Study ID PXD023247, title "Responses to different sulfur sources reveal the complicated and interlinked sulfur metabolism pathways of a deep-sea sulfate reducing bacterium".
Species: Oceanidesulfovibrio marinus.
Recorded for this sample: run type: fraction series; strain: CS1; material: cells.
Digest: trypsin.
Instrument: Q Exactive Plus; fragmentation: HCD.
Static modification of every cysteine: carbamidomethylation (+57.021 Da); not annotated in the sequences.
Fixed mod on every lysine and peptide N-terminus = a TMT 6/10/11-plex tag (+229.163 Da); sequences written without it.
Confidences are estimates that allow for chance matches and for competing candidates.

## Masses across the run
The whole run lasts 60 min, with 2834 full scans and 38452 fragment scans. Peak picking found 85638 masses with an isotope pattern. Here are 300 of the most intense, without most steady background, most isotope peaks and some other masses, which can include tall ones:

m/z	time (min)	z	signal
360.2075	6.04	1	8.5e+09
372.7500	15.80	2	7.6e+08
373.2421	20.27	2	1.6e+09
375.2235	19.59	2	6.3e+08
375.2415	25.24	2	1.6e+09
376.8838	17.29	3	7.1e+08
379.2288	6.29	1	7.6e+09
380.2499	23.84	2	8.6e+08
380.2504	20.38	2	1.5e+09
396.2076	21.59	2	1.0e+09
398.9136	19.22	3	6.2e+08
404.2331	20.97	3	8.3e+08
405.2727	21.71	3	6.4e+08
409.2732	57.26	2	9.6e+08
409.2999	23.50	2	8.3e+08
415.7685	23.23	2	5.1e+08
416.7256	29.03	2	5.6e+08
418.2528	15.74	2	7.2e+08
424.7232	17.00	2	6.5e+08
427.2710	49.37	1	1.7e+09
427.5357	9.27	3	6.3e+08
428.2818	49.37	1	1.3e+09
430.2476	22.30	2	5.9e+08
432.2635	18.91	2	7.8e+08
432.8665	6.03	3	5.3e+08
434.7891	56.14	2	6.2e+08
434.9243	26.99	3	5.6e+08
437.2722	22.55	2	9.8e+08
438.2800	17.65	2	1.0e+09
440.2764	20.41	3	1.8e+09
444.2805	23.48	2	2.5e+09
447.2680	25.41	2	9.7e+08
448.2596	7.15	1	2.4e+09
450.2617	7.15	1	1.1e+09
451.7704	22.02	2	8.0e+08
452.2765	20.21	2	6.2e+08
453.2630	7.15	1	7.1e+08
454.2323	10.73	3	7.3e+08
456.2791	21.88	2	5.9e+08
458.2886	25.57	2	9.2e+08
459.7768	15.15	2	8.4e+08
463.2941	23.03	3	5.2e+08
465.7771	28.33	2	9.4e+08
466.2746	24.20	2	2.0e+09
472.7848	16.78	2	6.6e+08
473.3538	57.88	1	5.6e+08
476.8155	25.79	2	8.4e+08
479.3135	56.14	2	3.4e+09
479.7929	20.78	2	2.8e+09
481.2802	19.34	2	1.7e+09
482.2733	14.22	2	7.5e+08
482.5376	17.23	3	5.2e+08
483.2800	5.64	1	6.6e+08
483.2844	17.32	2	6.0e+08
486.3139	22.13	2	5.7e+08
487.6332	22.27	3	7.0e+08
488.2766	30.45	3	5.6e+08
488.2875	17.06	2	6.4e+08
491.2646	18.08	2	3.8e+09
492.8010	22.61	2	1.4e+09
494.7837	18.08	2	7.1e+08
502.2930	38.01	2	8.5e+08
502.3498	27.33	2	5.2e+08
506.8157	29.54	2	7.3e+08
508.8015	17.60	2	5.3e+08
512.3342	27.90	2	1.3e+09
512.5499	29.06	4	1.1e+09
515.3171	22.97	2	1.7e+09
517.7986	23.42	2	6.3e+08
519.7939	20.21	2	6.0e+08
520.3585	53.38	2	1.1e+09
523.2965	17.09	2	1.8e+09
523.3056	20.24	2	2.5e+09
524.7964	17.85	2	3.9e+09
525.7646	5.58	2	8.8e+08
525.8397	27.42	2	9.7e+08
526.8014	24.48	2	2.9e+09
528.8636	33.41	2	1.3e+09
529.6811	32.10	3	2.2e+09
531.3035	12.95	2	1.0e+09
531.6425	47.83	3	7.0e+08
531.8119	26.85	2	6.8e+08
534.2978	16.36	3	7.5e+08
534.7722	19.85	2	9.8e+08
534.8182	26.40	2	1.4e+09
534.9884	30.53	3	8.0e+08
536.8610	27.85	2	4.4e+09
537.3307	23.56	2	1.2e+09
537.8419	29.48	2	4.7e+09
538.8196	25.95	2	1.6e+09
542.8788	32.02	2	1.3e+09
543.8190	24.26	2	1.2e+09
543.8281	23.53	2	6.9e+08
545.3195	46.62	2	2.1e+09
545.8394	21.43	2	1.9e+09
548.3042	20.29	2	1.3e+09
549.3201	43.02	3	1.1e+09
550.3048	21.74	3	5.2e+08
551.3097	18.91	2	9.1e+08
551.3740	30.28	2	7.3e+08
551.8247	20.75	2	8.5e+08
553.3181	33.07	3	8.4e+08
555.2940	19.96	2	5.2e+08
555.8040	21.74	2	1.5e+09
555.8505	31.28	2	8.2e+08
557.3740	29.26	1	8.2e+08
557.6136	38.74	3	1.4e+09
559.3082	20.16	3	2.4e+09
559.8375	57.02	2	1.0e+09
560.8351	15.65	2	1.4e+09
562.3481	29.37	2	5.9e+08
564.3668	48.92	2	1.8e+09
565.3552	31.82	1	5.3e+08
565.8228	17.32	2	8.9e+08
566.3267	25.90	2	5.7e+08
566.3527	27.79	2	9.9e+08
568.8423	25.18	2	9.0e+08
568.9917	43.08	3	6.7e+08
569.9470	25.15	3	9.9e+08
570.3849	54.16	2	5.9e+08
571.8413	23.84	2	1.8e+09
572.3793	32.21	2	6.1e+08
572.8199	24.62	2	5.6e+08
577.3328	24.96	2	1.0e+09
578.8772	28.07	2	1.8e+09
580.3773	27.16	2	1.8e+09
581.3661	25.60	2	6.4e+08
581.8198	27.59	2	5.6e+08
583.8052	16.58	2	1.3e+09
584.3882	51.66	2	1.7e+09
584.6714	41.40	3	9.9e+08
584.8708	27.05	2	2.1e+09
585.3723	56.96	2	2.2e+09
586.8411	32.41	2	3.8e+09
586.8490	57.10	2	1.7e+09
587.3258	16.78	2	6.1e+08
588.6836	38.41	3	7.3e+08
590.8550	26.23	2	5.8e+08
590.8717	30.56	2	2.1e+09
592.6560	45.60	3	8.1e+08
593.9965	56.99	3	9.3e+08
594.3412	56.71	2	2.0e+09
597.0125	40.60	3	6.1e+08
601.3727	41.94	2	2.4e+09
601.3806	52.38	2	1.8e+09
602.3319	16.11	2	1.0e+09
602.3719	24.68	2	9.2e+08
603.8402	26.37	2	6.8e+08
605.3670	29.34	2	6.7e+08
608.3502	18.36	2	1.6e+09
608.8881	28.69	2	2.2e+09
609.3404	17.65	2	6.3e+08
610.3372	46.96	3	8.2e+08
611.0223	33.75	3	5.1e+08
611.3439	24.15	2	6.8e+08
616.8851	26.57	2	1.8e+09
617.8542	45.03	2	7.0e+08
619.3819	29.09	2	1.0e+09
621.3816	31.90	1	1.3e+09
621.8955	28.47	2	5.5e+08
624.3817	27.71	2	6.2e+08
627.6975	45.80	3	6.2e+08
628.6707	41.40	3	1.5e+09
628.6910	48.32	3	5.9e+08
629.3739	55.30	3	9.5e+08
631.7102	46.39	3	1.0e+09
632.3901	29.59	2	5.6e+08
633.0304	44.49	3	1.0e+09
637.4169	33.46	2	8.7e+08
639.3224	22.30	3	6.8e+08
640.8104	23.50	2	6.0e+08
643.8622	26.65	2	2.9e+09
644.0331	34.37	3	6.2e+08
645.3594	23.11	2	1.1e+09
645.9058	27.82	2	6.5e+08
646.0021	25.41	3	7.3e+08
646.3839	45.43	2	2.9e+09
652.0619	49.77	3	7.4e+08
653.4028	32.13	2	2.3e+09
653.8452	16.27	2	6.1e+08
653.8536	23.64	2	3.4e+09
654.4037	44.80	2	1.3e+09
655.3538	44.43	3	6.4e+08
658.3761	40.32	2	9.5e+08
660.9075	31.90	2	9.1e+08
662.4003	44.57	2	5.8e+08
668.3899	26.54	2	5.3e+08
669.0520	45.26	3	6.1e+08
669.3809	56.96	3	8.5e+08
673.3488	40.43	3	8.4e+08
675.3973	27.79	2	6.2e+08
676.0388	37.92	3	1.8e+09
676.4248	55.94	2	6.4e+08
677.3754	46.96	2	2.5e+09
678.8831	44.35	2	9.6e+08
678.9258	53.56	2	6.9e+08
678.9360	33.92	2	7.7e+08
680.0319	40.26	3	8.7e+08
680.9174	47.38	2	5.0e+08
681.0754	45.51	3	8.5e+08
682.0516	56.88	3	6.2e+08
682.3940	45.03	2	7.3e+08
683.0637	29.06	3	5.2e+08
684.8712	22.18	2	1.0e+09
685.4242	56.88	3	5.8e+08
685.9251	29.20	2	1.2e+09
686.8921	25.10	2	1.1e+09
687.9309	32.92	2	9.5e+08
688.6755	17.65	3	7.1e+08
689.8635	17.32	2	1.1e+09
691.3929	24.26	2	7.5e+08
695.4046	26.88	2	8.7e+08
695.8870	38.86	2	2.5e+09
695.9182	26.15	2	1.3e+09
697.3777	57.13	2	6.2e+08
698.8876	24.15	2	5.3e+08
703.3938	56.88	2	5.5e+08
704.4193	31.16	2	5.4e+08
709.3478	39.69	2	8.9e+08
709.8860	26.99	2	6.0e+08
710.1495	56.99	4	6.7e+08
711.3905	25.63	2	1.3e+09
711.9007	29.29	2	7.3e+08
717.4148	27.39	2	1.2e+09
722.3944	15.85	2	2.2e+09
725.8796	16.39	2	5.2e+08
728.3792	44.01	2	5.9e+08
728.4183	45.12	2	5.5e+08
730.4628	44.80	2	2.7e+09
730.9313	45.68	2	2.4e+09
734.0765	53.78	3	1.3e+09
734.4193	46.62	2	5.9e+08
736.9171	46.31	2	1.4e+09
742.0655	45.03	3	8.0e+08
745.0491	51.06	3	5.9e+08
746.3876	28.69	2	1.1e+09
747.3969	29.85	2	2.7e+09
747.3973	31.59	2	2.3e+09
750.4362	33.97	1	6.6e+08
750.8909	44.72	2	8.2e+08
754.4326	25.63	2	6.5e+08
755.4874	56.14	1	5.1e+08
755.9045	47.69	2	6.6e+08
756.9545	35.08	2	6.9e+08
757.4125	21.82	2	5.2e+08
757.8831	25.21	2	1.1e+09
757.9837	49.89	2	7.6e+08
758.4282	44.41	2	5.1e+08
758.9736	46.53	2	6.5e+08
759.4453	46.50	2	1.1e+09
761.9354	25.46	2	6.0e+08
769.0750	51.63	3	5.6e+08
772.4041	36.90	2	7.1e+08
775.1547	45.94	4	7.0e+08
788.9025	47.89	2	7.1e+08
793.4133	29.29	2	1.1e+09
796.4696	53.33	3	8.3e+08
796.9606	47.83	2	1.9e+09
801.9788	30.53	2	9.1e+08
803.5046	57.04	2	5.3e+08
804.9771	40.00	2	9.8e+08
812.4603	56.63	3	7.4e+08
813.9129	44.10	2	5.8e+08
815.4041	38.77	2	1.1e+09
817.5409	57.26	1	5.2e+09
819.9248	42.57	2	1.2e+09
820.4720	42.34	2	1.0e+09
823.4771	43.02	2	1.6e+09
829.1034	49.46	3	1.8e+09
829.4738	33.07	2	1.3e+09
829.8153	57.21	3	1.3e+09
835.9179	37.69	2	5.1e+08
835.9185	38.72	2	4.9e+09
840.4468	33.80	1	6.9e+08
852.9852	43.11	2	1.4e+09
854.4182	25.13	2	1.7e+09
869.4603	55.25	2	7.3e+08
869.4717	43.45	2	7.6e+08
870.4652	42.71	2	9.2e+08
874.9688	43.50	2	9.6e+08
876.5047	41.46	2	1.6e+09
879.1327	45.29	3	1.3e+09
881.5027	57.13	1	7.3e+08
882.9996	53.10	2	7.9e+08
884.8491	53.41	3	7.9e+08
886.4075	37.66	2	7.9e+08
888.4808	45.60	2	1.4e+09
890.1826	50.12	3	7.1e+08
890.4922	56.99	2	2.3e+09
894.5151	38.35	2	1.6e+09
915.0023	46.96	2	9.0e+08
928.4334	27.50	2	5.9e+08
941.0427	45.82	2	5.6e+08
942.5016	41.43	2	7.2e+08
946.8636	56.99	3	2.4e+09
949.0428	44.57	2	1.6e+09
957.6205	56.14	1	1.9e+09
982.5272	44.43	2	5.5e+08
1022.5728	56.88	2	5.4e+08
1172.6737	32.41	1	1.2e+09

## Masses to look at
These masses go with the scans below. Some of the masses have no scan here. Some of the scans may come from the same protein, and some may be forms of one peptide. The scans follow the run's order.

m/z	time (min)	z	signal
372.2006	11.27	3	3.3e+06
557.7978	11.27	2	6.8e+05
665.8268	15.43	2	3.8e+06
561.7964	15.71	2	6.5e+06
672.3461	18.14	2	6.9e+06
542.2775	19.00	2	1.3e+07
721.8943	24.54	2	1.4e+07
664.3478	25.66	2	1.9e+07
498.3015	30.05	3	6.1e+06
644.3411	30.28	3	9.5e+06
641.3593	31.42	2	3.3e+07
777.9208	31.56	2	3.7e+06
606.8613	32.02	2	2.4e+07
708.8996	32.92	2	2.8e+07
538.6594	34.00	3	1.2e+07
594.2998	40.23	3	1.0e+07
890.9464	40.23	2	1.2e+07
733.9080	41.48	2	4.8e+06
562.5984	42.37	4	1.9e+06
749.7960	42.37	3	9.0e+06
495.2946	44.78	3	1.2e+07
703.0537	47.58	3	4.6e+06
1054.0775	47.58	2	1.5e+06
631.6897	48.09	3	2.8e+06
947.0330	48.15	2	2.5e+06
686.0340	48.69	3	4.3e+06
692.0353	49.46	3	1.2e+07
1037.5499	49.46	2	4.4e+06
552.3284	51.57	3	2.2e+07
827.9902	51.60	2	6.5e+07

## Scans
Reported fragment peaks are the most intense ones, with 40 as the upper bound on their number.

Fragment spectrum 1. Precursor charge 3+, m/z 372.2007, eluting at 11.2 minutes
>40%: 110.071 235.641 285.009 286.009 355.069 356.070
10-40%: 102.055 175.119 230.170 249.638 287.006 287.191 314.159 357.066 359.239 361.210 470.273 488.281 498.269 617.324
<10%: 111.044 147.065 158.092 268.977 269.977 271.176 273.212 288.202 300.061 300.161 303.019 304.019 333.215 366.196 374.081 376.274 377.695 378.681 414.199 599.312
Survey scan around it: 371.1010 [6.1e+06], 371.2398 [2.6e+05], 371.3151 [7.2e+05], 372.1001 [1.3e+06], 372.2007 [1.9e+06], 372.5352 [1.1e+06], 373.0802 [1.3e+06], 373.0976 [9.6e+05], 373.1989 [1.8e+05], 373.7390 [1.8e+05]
Putative IDs:
- MHEEALR	almost certain
From: EAL domain-containing protein (DQK91_00735, A0A6P1ZMG8)
Annotation: 102.055 E immonium | 110.071 H immonium | 158.092 y1-NH3 | 175.119 y1 | 230.170 tag ion | 235.641 y4-H2O²⁺ | 249.638 b2²⁺ | 271.176 y2-NH3 | 288.202 y2 | 300.161 y5-H2O²⁺ | 314.159 b3²⁺ | 333.215 a1 | 359.239 y3 | 361.210 b1 | 366.196 p-H2O³⁺ | 377.695 y6²⁺ | 378.681 b4²⁺ | 414.199 b5²⁺ | 470.273 a2 | 488.281 y4 | 498.269 b2 | 599.312 a3 | 617.324 y5

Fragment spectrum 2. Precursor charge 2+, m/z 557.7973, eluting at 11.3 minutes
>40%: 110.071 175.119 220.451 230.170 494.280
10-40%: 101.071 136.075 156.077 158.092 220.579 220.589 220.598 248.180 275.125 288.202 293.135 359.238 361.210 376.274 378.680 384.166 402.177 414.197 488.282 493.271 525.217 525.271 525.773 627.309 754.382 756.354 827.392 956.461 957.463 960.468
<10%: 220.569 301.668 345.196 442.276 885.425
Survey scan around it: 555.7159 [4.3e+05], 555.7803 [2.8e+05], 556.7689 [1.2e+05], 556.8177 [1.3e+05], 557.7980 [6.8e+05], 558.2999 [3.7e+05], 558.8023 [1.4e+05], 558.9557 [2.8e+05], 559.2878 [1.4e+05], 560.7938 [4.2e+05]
Same neutral mass as scan 1, at another charge and at about the same time. Shared peaks include that scan's b1, b4²⁺, b5²⁺, y1, y2, y3 and y4.
Putative IDs:
- MHEEALR	almost certain
From: EAL domain-containing protein (DQK91_00735, A0A6P1ZMG8)
Annotation: 110.071 H immonium | 158.092 y1-NH3 | 175.119 y1 | 230.170 tag ion | 288.202 y2 | 359.238 y3 | 361.210 b1 | 378.680 b4²⁺ | 414.197 b5²⁺ | 488.282 y4 | 627.309 b3 | 754.382 y6 | 756.354 b4 | 827.392 b5

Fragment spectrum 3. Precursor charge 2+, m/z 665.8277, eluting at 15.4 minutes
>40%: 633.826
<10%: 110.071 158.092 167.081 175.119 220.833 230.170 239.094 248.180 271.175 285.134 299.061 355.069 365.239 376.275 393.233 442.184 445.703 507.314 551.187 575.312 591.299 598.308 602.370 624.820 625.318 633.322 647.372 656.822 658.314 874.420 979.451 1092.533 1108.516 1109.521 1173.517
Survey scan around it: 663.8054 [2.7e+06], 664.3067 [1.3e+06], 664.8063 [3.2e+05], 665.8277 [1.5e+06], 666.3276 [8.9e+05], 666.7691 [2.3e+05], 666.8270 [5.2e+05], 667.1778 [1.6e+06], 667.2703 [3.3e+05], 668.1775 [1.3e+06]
Putative IDs:
- YCM[Oxidation]NSAALR	highly likely
From: Multifunctional fusion protein (msrB, A0ABX6NI73)
Annotation: 158.092 y1-NH3 | 175.119 y1 | 230.170 tag ion | 271.175 y2-NH3 | 365.239 a1 | 393.233 b1 | 633.826 p-CH4SO²⁺ | 656.822 p-H2O²⁺ | 874.420 y8-CH4SO | 979.451 b7-CH4SO | 1092.533 b8-CH4SO

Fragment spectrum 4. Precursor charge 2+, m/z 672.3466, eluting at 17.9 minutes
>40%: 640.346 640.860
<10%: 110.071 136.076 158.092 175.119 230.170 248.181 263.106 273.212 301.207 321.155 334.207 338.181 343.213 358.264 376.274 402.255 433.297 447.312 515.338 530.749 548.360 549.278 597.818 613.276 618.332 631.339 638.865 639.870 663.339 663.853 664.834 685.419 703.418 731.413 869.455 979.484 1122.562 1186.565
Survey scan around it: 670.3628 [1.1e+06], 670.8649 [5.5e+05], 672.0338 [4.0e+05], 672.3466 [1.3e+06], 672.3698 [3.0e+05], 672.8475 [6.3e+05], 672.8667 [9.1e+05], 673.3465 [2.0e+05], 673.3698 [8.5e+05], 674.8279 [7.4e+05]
Putative IDs:
- ATLTDM[Oxidation]QYR	highly likely
From: Multifunctional fusion protein (msrB, A0ABX6NI73)
Annotation: 136.076 Y immonium | 158.092 y1-NH3 | 175.119 y1 | 230.170 tag ion | 273.212 a1 | 301.207 b1 | 321.155 y2-NH3 | 338.181 y2 | 402.255 b2 | 515.338 b3 | 549.278 y4-CH4SO | 613.276 y4 | 640.346 p-CH4SO²⁺ | 663.339 p-H2O²⁺ | 703.418 a5 | 731.413 b5 | 979.484 y8-CH4SO

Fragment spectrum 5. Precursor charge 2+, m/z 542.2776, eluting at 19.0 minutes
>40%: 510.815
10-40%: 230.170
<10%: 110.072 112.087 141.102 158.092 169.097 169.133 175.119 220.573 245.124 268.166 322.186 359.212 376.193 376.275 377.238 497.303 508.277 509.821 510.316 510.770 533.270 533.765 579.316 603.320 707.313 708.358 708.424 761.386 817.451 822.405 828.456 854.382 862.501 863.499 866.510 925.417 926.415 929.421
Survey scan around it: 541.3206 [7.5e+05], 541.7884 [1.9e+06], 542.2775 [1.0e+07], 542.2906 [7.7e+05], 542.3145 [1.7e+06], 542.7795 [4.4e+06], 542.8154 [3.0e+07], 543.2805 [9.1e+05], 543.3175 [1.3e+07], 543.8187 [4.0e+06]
Putative IDs:
- FMAENSR	almost certain
From: OmpA-like domain-containing protein (E8L03_17155, A0ABX6NLI8)
Annotation: 112.087 R-NH3 immonium | 158.092 y1-NH3 | 175.119 y1 | 230.170 tag ion | 245.124 y2-NH3 | 376.193 y3 | 377.238 b1 | 508.277 b2 | 533.270 p-H2O²⁺ | 533.765 p-NH3²⁺ | 579.316 b3 | 707.313 y6 | 708.358 b4 | 822.405 b5

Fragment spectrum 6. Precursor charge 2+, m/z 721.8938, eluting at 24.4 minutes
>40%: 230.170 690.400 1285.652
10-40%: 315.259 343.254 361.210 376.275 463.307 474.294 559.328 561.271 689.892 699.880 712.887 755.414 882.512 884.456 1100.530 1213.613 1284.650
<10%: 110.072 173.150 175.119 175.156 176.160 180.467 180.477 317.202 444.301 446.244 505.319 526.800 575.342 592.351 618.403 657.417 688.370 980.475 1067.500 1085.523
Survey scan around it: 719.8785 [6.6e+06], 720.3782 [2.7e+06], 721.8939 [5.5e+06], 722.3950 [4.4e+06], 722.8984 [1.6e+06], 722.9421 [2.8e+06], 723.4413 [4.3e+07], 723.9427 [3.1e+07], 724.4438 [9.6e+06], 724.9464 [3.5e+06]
Putative IDs:
- LTDEYESK	almost certain
From: EAL domain-containing protein (DQK91_00735, A0A6P1ZMG8)
Annotation: 230.170 tag ion | 315.259 a1 | 343.254 b1 | 376.275 y1 | 444.301 b2 | 463.307 y2 | 559.328 b3 | 592.351 y3 | 688.370 b4 | 712.887 p-H2O²⁺ | 755.414 y4 | 884.456 y5 | 980.475 b6 | 1067.500 b7 | 1100.530 y7

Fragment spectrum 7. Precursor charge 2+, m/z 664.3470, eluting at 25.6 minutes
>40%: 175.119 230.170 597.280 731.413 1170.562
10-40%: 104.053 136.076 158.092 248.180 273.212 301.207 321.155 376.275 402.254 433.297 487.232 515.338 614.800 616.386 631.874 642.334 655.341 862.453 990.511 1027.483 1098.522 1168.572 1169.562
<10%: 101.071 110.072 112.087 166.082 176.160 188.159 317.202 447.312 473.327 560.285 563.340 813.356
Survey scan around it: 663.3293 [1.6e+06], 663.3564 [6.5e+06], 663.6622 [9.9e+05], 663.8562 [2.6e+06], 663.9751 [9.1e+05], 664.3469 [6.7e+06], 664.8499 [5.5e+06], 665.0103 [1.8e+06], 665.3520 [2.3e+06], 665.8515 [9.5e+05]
Compared with scan 4, this peptide measures about 16.00 Da lighter. Shared peaks include scan 4's b1, b2, b3, b5 and y1. Shifted by that mass: scan 4's y4 to 597.280.
Putative IDs:
- ATLTDMQYR	almost certain
From: Multifunctional fusion protein (msrB, A0ABX6NI73)
Annotation: 101.071 Q immonium | 104.053 M immonium | 112.087 R-NH3 immonium | 136.076 Y immonium | 158.092 y1-NH3 | 175.119 y1 | 230.170 tag ion | 273.212 a1 | 301.207 b1 | 321.155 y2-NH3 | 402.254 b2 | 515.338 b3 | 597.280 y4 | 616.386 b4 | 655.341 p-H2O²⁺ | 731.413 b5 | 813.356 y6 | 862.453 b6 | 990.511 b7 | 1027.483 y8

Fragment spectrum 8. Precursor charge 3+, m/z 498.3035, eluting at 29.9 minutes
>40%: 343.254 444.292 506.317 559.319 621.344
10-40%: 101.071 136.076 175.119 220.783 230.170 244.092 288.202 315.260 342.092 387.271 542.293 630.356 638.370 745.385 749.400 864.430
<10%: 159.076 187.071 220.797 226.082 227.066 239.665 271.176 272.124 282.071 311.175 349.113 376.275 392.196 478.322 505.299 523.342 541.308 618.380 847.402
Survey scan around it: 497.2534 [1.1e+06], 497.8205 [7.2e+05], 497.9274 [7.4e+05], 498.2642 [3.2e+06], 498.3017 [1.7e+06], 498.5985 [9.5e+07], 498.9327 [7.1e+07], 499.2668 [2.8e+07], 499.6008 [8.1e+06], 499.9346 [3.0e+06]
Putative IDs: no reliable match

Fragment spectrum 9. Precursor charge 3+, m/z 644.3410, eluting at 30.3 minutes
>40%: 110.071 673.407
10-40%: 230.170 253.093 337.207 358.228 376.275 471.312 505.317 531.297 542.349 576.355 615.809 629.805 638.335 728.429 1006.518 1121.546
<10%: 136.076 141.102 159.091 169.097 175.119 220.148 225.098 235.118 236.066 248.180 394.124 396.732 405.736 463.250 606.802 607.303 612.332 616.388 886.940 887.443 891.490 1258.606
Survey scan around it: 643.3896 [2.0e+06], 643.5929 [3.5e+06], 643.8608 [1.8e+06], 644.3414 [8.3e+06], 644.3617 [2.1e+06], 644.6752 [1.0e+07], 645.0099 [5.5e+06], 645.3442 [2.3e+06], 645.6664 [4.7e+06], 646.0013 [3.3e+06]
Putative IDs:
- QLAWYDDHPAEK	almost certain
From: Bifunctional cobalt-precorrin-7 (C(5))-methyltransferase/cobalt-precorrin-6B (C(15))-methyltransferase (cbiE, A0A6P1ZIG4)
Annotation: 110.071 H immonium | 136.076 Y immonium | 141.102 internal PA-CO | 159.091 W immonium | 169.097 internal PA | 225.098 internal DH-CO | 230.170 tag ion | 235.118 internal HP | 253.093 internal DH | 337.207 y4²⁺ | 358.228 b1 | 376.275 y1 | 394.124 internal YDD | 396.732 y5-H2O²⁺ | 405.736 y5²⁺ | 463.250 y6²⁺ | 471.312 b2 | 505.317 y2 | 542.349 b3 | 576.355 y3 | 629.805 b8²⁺ | 638.335 p-H2O³⁺ | 673.407 y4 | 728.429 b4 | 891.490 b5 | 1006.518 b6 | 1121.546 b7 | 1258.606 b8

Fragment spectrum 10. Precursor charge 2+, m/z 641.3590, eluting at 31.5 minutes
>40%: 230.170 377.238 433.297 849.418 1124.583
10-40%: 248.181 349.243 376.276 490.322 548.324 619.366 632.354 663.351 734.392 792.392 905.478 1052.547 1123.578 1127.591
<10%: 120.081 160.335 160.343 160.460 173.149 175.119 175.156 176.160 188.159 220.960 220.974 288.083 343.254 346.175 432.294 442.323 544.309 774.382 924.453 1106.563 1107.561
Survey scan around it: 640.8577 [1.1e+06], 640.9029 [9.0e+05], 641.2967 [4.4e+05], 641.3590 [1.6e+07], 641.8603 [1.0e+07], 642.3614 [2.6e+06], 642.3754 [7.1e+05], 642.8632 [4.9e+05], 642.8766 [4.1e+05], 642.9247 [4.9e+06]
Putative IDs:
- FLEDN[Deamidated]GK	almost certain
From: Uncharacterized protein (DQK91_10590, A0A6P1ZGX4)
Annotation: 120.081 F immonium | 230.170 tag ion | 288.083 internal DN[Deamidated]G | 349.243 a1 | 376.276 y1 | 377.238 b1 | 433.297 y2 | 490.322 b2 | 548.324 y3 | 619.366 b3 | 632.354 p-H2O²⁺ | 663.351 y4 | 734.392 b4 | 774.382 y5-H2O | 792.392 y5 | 849.418 b5 | 905.478 y6

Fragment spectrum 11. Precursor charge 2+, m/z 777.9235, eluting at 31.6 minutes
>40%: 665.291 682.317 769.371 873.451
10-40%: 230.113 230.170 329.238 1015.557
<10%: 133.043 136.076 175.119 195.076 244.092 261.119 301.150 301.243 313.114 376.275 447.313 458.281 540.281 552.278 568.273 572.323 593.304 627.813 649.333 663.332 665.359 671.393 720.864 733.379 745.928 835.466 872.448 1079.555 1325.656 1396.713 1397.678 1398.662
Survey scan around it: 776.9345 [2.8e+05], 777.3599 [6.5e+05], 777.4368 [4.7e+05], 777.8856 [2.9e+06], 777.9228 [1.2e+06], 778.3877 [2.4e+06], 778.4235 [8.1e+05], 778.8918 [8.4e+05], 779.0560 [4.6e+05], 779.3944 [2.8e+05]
Putative IDs: unidentified

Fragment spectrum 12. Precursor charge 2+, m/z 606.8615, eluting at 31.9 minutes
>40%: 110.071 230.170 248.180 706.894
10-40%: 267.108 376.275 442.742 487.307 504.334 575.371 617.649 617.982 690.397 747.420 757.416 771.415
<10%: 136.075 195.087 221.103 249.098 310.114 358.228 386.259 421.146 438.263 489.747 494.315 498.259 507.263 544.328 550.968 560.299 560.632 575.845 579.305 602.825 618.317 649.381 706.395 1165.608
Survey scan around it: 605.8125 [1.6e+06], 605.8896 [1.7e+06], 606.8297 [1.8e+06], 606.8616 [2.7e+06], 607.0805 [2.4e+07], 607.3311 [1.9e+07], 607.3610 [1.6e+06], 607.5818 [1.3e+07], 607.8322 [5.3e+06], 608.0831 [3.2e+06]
Putative IDs:
- QAFGGFK	highly likely
From: L-glutamate gamma-semialdehyde dehydrogenase (pruA, A0ABX6NJI7)
Annotation: 230.170 tag ion | 358.228 b1 | 376.275 y1

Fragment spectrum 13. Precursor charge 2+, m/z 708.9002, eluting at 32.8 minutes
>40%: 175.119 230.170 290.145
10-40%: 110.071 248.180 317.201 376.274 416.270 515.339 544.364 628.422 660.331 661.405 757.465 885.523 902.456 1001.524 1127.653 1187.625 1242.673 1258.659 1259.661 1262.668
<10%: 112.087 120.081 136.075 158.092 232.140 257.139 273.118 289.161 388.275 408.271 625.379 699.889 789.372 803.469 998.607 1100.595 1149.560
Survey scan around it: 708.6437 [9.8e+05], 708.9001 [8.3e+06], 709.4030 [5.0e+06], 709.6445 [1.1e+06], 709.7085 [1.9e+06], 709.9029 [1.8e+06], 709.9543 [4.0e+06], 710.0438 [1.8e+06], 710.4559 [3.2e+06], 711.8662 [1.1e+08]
Putative IDs:
- SVVIEQIEDR	almost certain
From: OmpA-like domain-containing protein (E8L03_17155, A0ABX6NLI8)
Annotation: 112.087 R-NH3 immonium | 158.092 y1-NH3 | 175.119 y1 | 230.170 tag ion | 273.118 y2-NH3 | 290.145 y2 | 317.201 b1 | 388.275 a2 | 416.270 b2 | 515.339 b3 | 628.422 b4 | 660.331 y5 | 699.889 p-H2O²⁺ | 757.465 b5 | 789.372 y6 | 885.523 b6 | 902.456 y7 | 998.607 b7 | 1001.524 y8 | 1100.595 y9 | 1127.653 b8 | 1242.673 b9

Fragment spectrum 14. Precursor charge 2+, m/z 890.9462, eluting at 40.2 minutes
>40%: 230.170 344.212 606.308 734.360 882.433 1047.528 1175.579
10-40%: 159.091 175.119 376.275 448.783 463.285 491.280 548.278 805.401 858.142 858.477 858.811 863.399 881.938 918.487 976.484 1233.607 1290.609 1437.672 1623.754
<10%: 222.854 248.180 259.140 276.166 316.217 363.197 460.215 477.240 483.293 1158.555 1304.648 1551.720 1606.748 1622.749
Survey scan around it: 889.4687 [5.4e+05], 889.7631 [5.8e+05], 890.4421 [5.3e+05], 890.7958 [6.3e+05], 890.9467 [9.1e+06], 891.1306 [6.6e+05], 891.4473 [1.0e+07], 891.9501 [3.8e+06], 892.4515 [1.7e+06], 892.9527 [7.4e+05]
Putative IDs:
- NFDQAIEWANSTR	almost certain
From: L-glutamate gamma-semialdehyde dehydrogenase (pruA, A0ABX6NJI7)
Annotation: 159.091 W immonium | 175.119 y1 | 230.170 tag ion | 259.140 y2-NH3 | 276.166 y2 | 316.217 a1 | 344.212 b1 | 363.197 y3 | 460.215 y4-NH3 | 463.285 a2 | 477.240 y4 | 491.280 b2 | 548.278 y5 | 606.308 b3 | 734.360 b4 | 805.401 b5 | 863.399 y7 | 881.938 p-H2O²⁺ | 882.433 p-NH3²⁺ | 918.487 b6 | 976.484 y8 | 1047.528 b7 | 1158.555 y10-NH3 | 1175.579 y10 | 1233.607 b8 | 1290.609 y11 | 1304.648 b9 | 1437.672 y12

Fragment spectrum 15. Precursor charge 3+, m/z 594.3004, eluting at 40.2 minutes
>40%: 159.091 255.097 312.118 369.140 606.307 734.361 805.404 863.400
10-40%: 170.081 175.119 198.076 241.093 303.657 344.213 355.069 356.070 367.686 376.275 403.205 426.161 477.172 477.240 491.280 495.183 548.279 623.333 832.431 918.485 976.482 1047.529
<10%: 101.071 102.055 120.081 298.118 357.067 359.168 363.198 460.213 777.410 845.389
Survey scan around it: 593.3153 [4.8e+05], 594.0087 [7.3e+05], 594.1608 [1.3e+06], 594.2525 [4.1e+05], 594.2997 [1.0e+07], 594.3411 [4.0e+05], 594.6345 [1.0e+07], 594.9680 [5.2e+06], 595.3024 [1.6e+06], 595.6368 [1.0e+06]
Same neutral mass as scan 14, at another charge and at about the same time. Shared peaks include that scan's b6, b7, y1, y3, y4, y5, y7 and y8.
Putative IDs:
- NFDQAIEWANSTR	almost certain
From: L-glutamate gamma-semialdehyde dehydrogenase (pruA, A0ABX6NJI7)
Annotation: 101.071 Q immonium | 102.055 E immonium | 120.081 F immonium | 159.091 W immonium | 175.119 y1 | 344.213 b1 | 359.168 y6-NH3²⁺ | 363.198 y3 | 460.213 y4-NH3 | 477.240 y4 | 491.280 b2 | 548.279 y5 | 606.307 b3 | 734.361 b4 | 777.410 a5 | 805.404 b5 | 845.389 y7-H2O | 863.400 y7 | 918.485 b6 | 976.482 y8 | 1047.529 b7

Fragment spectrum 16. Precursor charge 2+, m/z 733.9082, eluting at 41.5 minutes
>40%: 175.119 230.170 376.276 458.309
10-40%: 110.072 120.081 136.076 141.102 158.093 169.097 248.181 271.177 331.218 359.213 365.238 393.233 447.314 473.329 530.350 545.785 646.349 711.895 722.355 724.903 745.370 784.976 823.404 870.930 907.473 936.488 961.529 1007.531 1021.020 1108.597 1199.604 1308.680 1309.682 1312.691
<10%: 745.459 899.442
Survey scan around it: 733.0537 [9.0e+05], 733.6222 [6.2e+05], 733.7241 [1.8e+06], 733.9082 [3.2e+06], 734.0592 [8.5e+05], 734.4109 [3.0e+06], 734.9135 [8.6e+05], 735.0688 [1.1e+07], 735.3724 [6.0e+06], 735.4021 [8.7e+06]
Putative IDs:
- EFSETLATALR	almost certain
From: Probable lipid II flippase MurJ (murJ, A0ABX6NHE0)
Annotation: 120.081 F immonium | 158.093 y1-NH3 | 175.119 y1 | 230.170 tag ion | 271.177 y2-NH3 | 331.218 a1 | 359.213 b1 | 722.355 b4 | 724.903 p-H2O²⁺ | 745.459 y7 | 823.404 b5 | 936.488 b6 | 961.529 y9 | 1007.531 b7 | 1108.597 y10

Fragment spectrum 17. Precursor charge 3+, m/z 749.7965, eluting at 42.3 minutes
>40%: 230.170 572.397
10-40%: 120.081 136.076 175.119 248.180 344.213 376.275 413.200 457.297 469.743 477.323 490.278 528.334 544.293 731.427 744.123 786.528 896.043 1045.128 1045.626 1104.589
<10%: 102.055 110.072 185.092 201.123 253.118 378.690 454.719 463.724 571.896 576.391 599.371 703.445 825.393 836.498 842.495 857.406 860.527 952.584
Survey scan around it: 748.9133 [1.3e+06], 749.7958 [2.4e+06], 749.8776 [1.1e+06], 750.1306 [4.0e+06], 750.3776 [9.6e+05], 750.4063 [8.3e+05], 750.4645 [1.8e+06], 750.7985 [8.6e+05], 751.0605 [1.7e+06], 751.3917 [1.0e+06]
Putative IDs:
- NLAASGVFDKPIVTK	almost certain
From: Multifunctional fusion protein (msrB, A0ABX6NI73)
Annotation: 120.081 F immonium | 201.123 internal VT | 230.170 tag ion | 344.213 b1 | 376.275 y1 | 457.297 b2 | 477.323 y2 | 528.334 b3 | 572.397 y6²⁺ | 576.391 y3 | 599.371 b4 | 703.445 y8²⁺ | 731.427 b10²⁺ | 744.123 p-NH3³⁺ | 786.528 y5 | 836.498 b12²⁺ | 842.495 b7 | 860.527 y12²⁺ | 896.043 y13²⁺ | 952.584 y14²⁺ | 1104.589 b9

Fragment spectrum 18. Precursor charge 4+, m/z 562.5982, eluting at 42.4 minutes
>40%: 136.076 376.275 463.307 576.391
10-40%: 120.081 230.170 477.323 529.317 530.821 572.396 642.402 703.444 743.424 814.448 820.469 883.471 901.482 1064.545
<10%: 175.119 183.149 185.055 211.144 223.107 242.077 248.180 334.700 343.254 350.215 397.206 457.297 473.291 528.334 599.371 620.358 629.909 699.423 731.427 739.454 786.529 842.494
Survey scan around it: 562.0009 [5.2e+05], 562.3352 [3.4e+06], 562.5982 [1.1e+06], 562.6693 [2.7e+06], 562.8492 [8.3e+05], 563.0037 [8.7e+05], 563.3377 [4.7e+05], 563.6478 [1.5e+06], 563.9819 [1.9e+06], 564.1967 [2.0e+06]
The same neutral mass as scan 17, in a different charge state and at about the same time. Shared peaks include scan 17's b7, b10²⁺, y1, y2, y3, y5, y6²⁺ and y8²⁺.
Putative IDs:
- NLAASGVFDKPIVTK	almost certain
From: Multifunctional fusion protein (msrB, A0ABX6NI73)
Annotation: 120.081 F immonium | 230.170 tag ion | 376.275 y1 | 457.297 b2 | 477.323 y2 | 528.334 b3 | 572.396 y6²⁺ | 576.391 y3 | 599.371 b4 | 620.358 internal FDK | 629.909 y7²⁺ | 703.444 y8²⁺ | 731.427 b10²⁺ | 743.424 b6 | 786.529 y5 | 842.494 b7

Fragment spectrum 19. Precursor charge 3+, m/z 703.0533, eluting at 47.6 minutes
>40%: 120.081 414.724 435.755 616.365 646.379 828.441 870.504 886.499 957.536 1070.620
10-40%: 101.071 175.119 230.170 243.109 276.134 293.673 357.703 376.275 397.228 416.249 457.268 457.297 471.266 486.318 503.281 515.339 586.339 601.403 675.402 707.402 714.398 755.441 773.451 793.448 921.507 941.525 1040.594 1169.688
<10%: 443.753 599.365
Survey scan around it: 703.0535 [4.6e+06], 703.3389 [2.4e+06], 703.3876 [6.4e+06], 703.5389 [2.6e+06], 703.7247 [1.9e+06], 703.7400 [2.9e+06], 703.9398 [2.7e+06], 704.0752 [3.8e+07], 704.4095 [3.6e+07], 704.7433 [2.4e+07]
Putative IDs:
- LTAMFQATQPSEVTVVR	highly likely
From: 4Fe-4S ferredoxin (E8L03_12235, A0ABX6NM54)
Annotation: 101.071 Q immonium | 120.081 F immonium | 175.119 y1 | 230.170 tag ion | 443.753 y8²⁺ | 515.339 b3 | 646.379 b4 | 793.448 b5 | 886.499 y8 | 921.507 b6

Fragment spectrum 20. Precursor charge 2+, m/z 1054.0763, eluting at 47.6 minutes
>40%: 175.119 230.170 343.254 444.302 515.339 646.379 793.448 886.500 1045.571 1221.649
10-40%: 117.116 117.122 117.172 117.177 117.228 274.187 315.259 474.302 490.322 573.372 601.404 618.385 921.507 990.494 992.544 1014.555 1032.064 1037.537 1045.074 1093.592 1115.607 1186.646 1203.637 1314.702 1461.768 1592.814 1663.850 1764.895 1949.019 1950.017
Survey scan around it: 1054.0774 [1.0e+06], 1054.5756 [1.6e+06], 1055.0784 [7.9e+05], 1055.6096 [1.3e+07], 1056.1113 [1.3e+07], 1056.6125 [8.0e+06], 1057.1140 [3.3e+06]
The same neutral mass as scan 19, in a different charge state and at about the same time. The peaks in common include that scan's b3, b4, b5, b6, y1 and y8.
Putative IDs:
- LTAMFQATQPSEVTVVR	almost certain
From: 4Fe-4S ferredoxin (E8L03_12235, A0ABX6NM54)
Annotation: 175.119 y1 | 230.170 tag ion | 274.187 y2 | 315.259 a1 | 343.254 b1 | 444.302 b2 | 474.302 y4 | 515.339 b3 | 573.372 y5 | 618.385 a4 | 646.379 b4 | 793.448 b5 | 886.500 y8 | 921.507 b6 | 992.544 b7 | 1014.555 y9 | 1045.074 p-H2O²⁺ | 1045.571 p-NH3²⁺ | 1093.592 b8 | 1115.607 y10 | 1186.646 y11 | 1203.637 b9-H2O | 1221.649 b9 | 1314.702 y12 | 1461.768 y13 | 1592.814 y14 | 1663.850 y15 | 1764.895 y16

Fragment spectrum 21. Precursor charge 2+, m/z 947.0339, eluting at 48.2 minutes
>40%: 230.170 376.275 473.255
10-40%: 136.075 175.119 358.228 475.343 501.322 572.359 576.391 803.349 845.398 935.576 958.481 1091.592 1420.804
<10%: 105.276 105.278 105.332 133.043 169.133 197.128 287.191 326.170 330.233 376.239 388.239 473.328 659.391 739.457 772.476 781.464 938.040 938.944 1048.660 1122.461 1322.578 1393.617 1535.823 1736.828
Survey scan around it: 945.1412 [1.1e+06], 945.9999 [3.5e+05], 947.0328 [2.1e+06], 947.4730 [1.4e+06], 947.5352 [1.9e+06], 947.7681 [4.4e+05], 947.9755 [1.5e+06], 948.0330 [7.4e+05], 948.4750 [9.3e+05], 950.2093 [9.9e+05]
Putative IDs:
- QN[Deamidated]GWEIPVYTVK	almost certain
From: L-glutamate gamma-semialdehyde dehydrogenase (pruA, A0ABX6NJI7)
Annotation: 136.075 Y immonium | 169.133 internal PV-CO | 197.128 internal PV | 230.170 tag ion | 330.233 a1 | 358.228 b1 | 376.275 y1 | 473.255 b2 | 475.343 y2 | 576.391 y3 | 739.457 y4 | 845.398 b5 | 935.576 y6 | 958.481 b6 | 1048.660 y7 | 1420.804 y10 | 1535.823 y11

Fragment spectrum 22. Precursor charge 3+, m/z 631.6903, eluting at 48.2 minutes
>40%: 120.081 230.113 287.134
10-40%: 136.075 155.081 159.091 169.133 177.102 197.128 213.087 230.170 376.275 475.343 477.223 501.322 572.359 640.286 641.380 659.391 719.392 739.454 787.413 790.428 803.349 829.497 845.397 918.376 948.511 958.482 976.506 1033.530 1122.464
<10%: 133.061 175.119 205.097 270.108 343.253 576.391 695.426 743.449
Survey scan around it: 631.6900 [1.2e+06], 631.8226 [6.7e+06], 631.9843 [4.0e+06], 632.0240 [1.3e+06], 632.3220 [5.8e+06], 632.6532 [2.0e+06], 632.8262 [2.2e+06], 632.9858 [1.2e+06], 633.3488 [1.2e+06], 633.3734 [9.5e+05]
Same neutral mass as scan 21, at another charge and at about the same time. The peaks in common include that scan's b5, b6, y1, y2, y3 and y4.
Putative IDs:
- QN[Deamidated]GWEIPVYTVK	more likely than not
- Q[Deamidated]NGWEIPVYTVK	less likely
Too few site-determining ions to place the modification firmly.
From: L-glutamate gamma-semialdehyde dehydrogenase (pruA, A0ABX6NJI7)
Annotation under the best match: 136.075 Y immonium | 159.091 W immonium | 230.170 tag ion | 376.275 y1 | 475.343 y2 | 576.391 y3 | 739.454 y4 | 845.397 b5 | 958.482 b6

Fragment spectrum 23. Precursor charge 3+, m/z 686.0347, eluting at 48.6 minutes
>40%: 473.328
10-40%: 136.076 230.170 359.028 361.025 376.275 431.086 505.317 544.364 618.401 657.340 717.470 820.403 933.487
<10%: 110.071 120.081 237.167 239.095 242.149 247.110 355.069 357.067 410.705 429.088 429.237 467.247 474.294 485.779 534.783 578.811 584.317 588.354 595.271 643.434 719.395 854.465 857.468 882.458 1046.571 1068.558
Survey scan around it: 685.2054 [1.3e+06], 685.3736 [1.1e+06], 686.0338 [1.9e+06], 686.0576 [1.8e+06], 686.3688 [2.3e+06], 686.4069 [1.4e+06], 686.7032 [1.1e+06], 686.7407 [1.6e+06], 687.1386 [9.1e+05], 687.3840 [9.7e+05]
Putative IDs:
- TGGPDYLIQYMDPK	almost certain
From: L-glutamate gamma-semialdehyde dehydrogenase (pruA, A0ABX6NJI7)
Annotation: 136.076 Y immonium | 230.170 tag ion | 237.167 y2²⁺ | 242.149 internal IQ | 376.275 y1 | 473.328 y2 | 588.354 y3 | 657.340 b5 | 719.395 y4 | 820.403 b6 | 882.458 y5 | 933.487 b7 | 1046.571 b8

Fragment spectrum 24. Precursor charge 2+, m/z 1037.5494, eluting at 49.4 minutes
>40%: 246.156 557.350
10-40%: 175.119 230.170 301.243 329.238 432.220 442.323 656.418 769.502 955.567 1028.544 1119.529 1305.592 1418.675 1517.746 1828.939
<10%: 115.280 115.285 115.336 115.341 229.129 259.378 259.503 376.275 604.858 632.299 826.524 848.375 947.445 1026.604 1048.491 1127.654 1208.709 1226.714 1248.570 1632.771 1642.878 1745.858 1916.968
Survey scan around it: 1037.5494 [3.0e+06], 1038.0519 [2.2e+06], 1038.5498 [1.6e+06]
Putative IDs:
- VLDVLGEATVSEAEADAR	almost certain
From: L-glutamate gamma-semialdehyde dehydrogenase (pruA, A0ABX6NJI7)
Annotation: 175.119 y1 | 229.129 y2-NH3 | 230.170 tag ion | 246.156 y2 | 301.243 a1 | 329.238 b1 | 432.220 y4 | 442.323 b2 | 557.350 b3 | 632.299 y6 | 656.418 b4 | 769.502 b5 | 826.524 b6 | 848.375 y8 | 947.445 y9 | 955.567 b7 | 1026.604 b8 | 1028.544 p-H2O²⁺ | 1048.491 y10 | 1119.529 y11 | 1127.654 b9 | 1208.709 b10-H2O | 1226.714 b10 | 1248.570 y12 | 1305.592 y13 | 1418.675 y14 | 1517.746 y15 | 1632.771 y16 | 1642.878 b14 | 1745.858 y17 | 1828.939 b16

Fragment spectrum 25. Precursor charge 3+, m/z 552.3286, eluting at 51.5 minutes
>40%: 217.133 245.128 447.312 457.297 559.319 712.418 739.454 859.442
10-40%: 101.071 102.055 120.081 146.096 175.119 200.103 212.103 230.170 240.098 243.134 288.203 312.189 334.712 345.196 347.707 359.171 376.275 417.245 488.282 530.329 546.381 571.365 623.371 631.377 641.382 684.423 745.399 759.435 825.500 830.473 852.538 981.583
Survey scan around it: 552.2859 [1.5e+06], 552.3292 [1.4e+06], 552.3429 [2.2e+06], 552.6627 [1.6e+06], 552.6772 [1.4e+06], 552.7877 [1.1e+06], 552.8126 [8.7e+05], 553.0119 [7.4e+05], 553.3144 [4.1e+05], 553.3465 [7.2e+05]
Putative IDs:
- NIPSAIAQTLLER	almost certain
From: Bifunctional cobalt-precorrin-7 (C(5))-methyltransferase/cobalt-precorrin-6B (C(15))-methyltransferase (cbiE, A0A6P1ZIG4)
Annotation: 101.071 Q immonium | 102.055 E immonium | 175.119 y1 | 230.170 tag ion | 417.245 y3 | 457.297 b2 | 530.329 y4 | 623.371 b4-H2O | 631.377 y5 | 641.382 b4 | 684.423 a5 | 712.418 b5 | 759.435 y6 | 825.500 b6 | 830.473 y7

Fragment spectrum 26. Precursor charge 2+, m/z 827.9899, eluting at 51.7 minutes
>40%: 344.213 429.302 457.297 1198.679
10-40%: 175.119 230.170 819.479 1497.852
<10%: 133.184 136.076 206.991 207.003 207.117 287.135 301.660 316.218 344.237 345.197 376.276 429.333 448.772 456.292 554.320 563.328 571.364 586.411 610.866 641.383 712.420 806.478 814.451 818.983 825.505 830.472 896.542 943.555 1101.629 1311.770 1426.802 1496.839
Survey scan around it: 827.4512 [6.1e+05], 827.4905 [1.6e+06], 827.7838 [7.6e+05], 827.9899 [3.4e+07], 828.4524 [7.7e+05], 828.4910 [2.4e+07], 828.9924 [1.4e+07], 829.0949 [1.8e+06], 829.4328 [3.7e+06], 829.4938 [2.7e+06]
Same neutral mass as scan 25, in a different charge state and at about the same time. Recurring here: that scan's b2, b4, b5, b6, y1 and y7.
Putative IDs:
- NIPSAIAQTLLER	almost certain
From: Bifunctional cobalt-precorrin-7 (C(5))-methyltransferase/cobalt-precorrin-6B (C(15))-methyltransferase (cbiE, A0A6P1ZIG4)
Annotation: 175.119 y1 | 230.170 tag ion | 287.135 y2-NH3 | 316.218 a1 | 344.213 b1 | 429.302 a2 | 457.297 b2 | 641.383 b4 | 712.420 b5 | 818.983 p-H2O²⁺ | 819.479 p-NH3²⁺ | 825.505 b6 | 830.472 y7 | 896.542 b7 | 943.555 y8 | 1101.629 y10 | 1198.679 y11 | 1311.770 y12

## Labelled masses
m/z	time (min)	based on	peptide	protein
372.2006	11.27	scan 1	MHEEALR	EAL domain-containing protein (A0A6P1ZMG8)
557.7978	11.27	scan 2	MHEEALR	EAL domain-containing protein (A0A6P1ZMG8)
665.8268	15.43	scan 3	YCM[Oxidation]NSAALR	msrB
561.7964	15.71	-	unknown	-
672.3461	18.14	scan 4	ATLTDM[Oxidation]QYR	msrB
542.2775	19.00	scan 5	FMAENSR	OmpA-like domain-containing protein (A0ABX6NLI8)
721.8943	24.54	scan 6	LTDEYESK	EAL domain-containing protein (A0A6P1ZMG8)
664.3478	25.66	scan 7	ATLTDMQYR	msrB
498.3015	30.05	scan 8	unknown	-
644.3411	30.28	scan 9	QLAWYDDHPAEK	cbiE
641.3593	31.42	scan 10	FLEDN[Deamidated]GK	Uncharacterized protein (A0A6P1ZGX4)
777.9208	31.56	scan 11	unknown	-
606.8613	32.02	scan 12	QAFGGFK	pruA
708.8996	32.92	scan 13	SVVIEQIEDR	OmpA-like domain-containing protein (A0ABX6NLI8)
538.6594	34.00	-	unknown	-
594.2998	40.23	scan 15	NFDQAIEWANSTR	pruA
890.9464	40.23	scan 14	NFDQAIEWANSTR	pruA
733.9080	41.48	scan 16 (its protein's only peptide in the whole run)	EFSETLATALR	murJ (rests on one peptide)
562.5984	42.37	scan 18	NLAASGVFDKPIVTK	msrB
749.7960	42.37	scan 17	NLAASGVFDKPIVTK	msrB
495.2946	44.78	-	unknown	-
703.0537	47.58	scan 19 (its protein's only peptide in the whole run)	LTAMFQATQPSEVTVVR	4Fe-4S ferredoxin (A0ABX6NM54) (rests on one peptide)
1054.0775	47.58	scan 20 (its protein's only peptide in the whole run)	LTAMFQATQPSEVTVVR	4Fe-4S ferredoxin (A0ABX6NM54) (rests on one peptide)
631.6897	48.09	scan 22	QN[Deamidated]GWEIPVYTVK (site uncertain)	pruA
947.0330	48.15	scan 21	QN[Deamidated]GWEIPVYTVK	pruA
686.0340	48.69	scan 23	TGGPDYLIQYMDPK	pruA
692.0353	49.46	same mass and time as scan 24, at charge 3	VLDVLGEATVSEAEADAR	pruA
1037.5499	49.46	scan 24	VLDVLGEATVSEAEADAR	pruA
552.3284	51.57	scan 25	NIPSAIAQTLLER	cbiE
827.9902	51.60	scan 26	NIPSAIAQTLLER	cbiE

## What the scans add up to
- Scans 1, 2 and 6: 2 peptides of EAL domain-containing protein (DQK91_00735, A0A6P1ZMG8). These scans cover residues 76-83 and 755-761 of its 1028 residues.
- Scans 3, 4, 7, 17 and 18: 3 peptides of Multifunctional fusion protein (msrB, A0ABX6NI73). These scans cover residues 149-163, 259-267 and 364-372 of its 392 residues.
- Scans 5 and 13: 2 peptides of OmpA-like domain-containing protein (E8L03_17155, A0ABX6NLI8). These scans cover residues 77-83 and 279-288 of its 420 residues.
- Scans 9, 25 and 26: 2 peptides of Bifunctional cobalt-precorrin-7 (C(5))-methyltransferase/cobalt-precorrin-6B (C(15))-methyltransferase (cbiE, A0A6P1ZIG4). These scans cover residues 72-83 and 188-200 of its 447 residues.
- Scans 12, 14, 15, 21, 22, 23 and 24: 5 peptides of L-glutamate gamma-semialdehyde dehydrogenase (pruA, A0ABX6NJI7). These scans cover residues 144-161, 319-330, 901-913, 954-960 and 968-981 of its 1002 residues.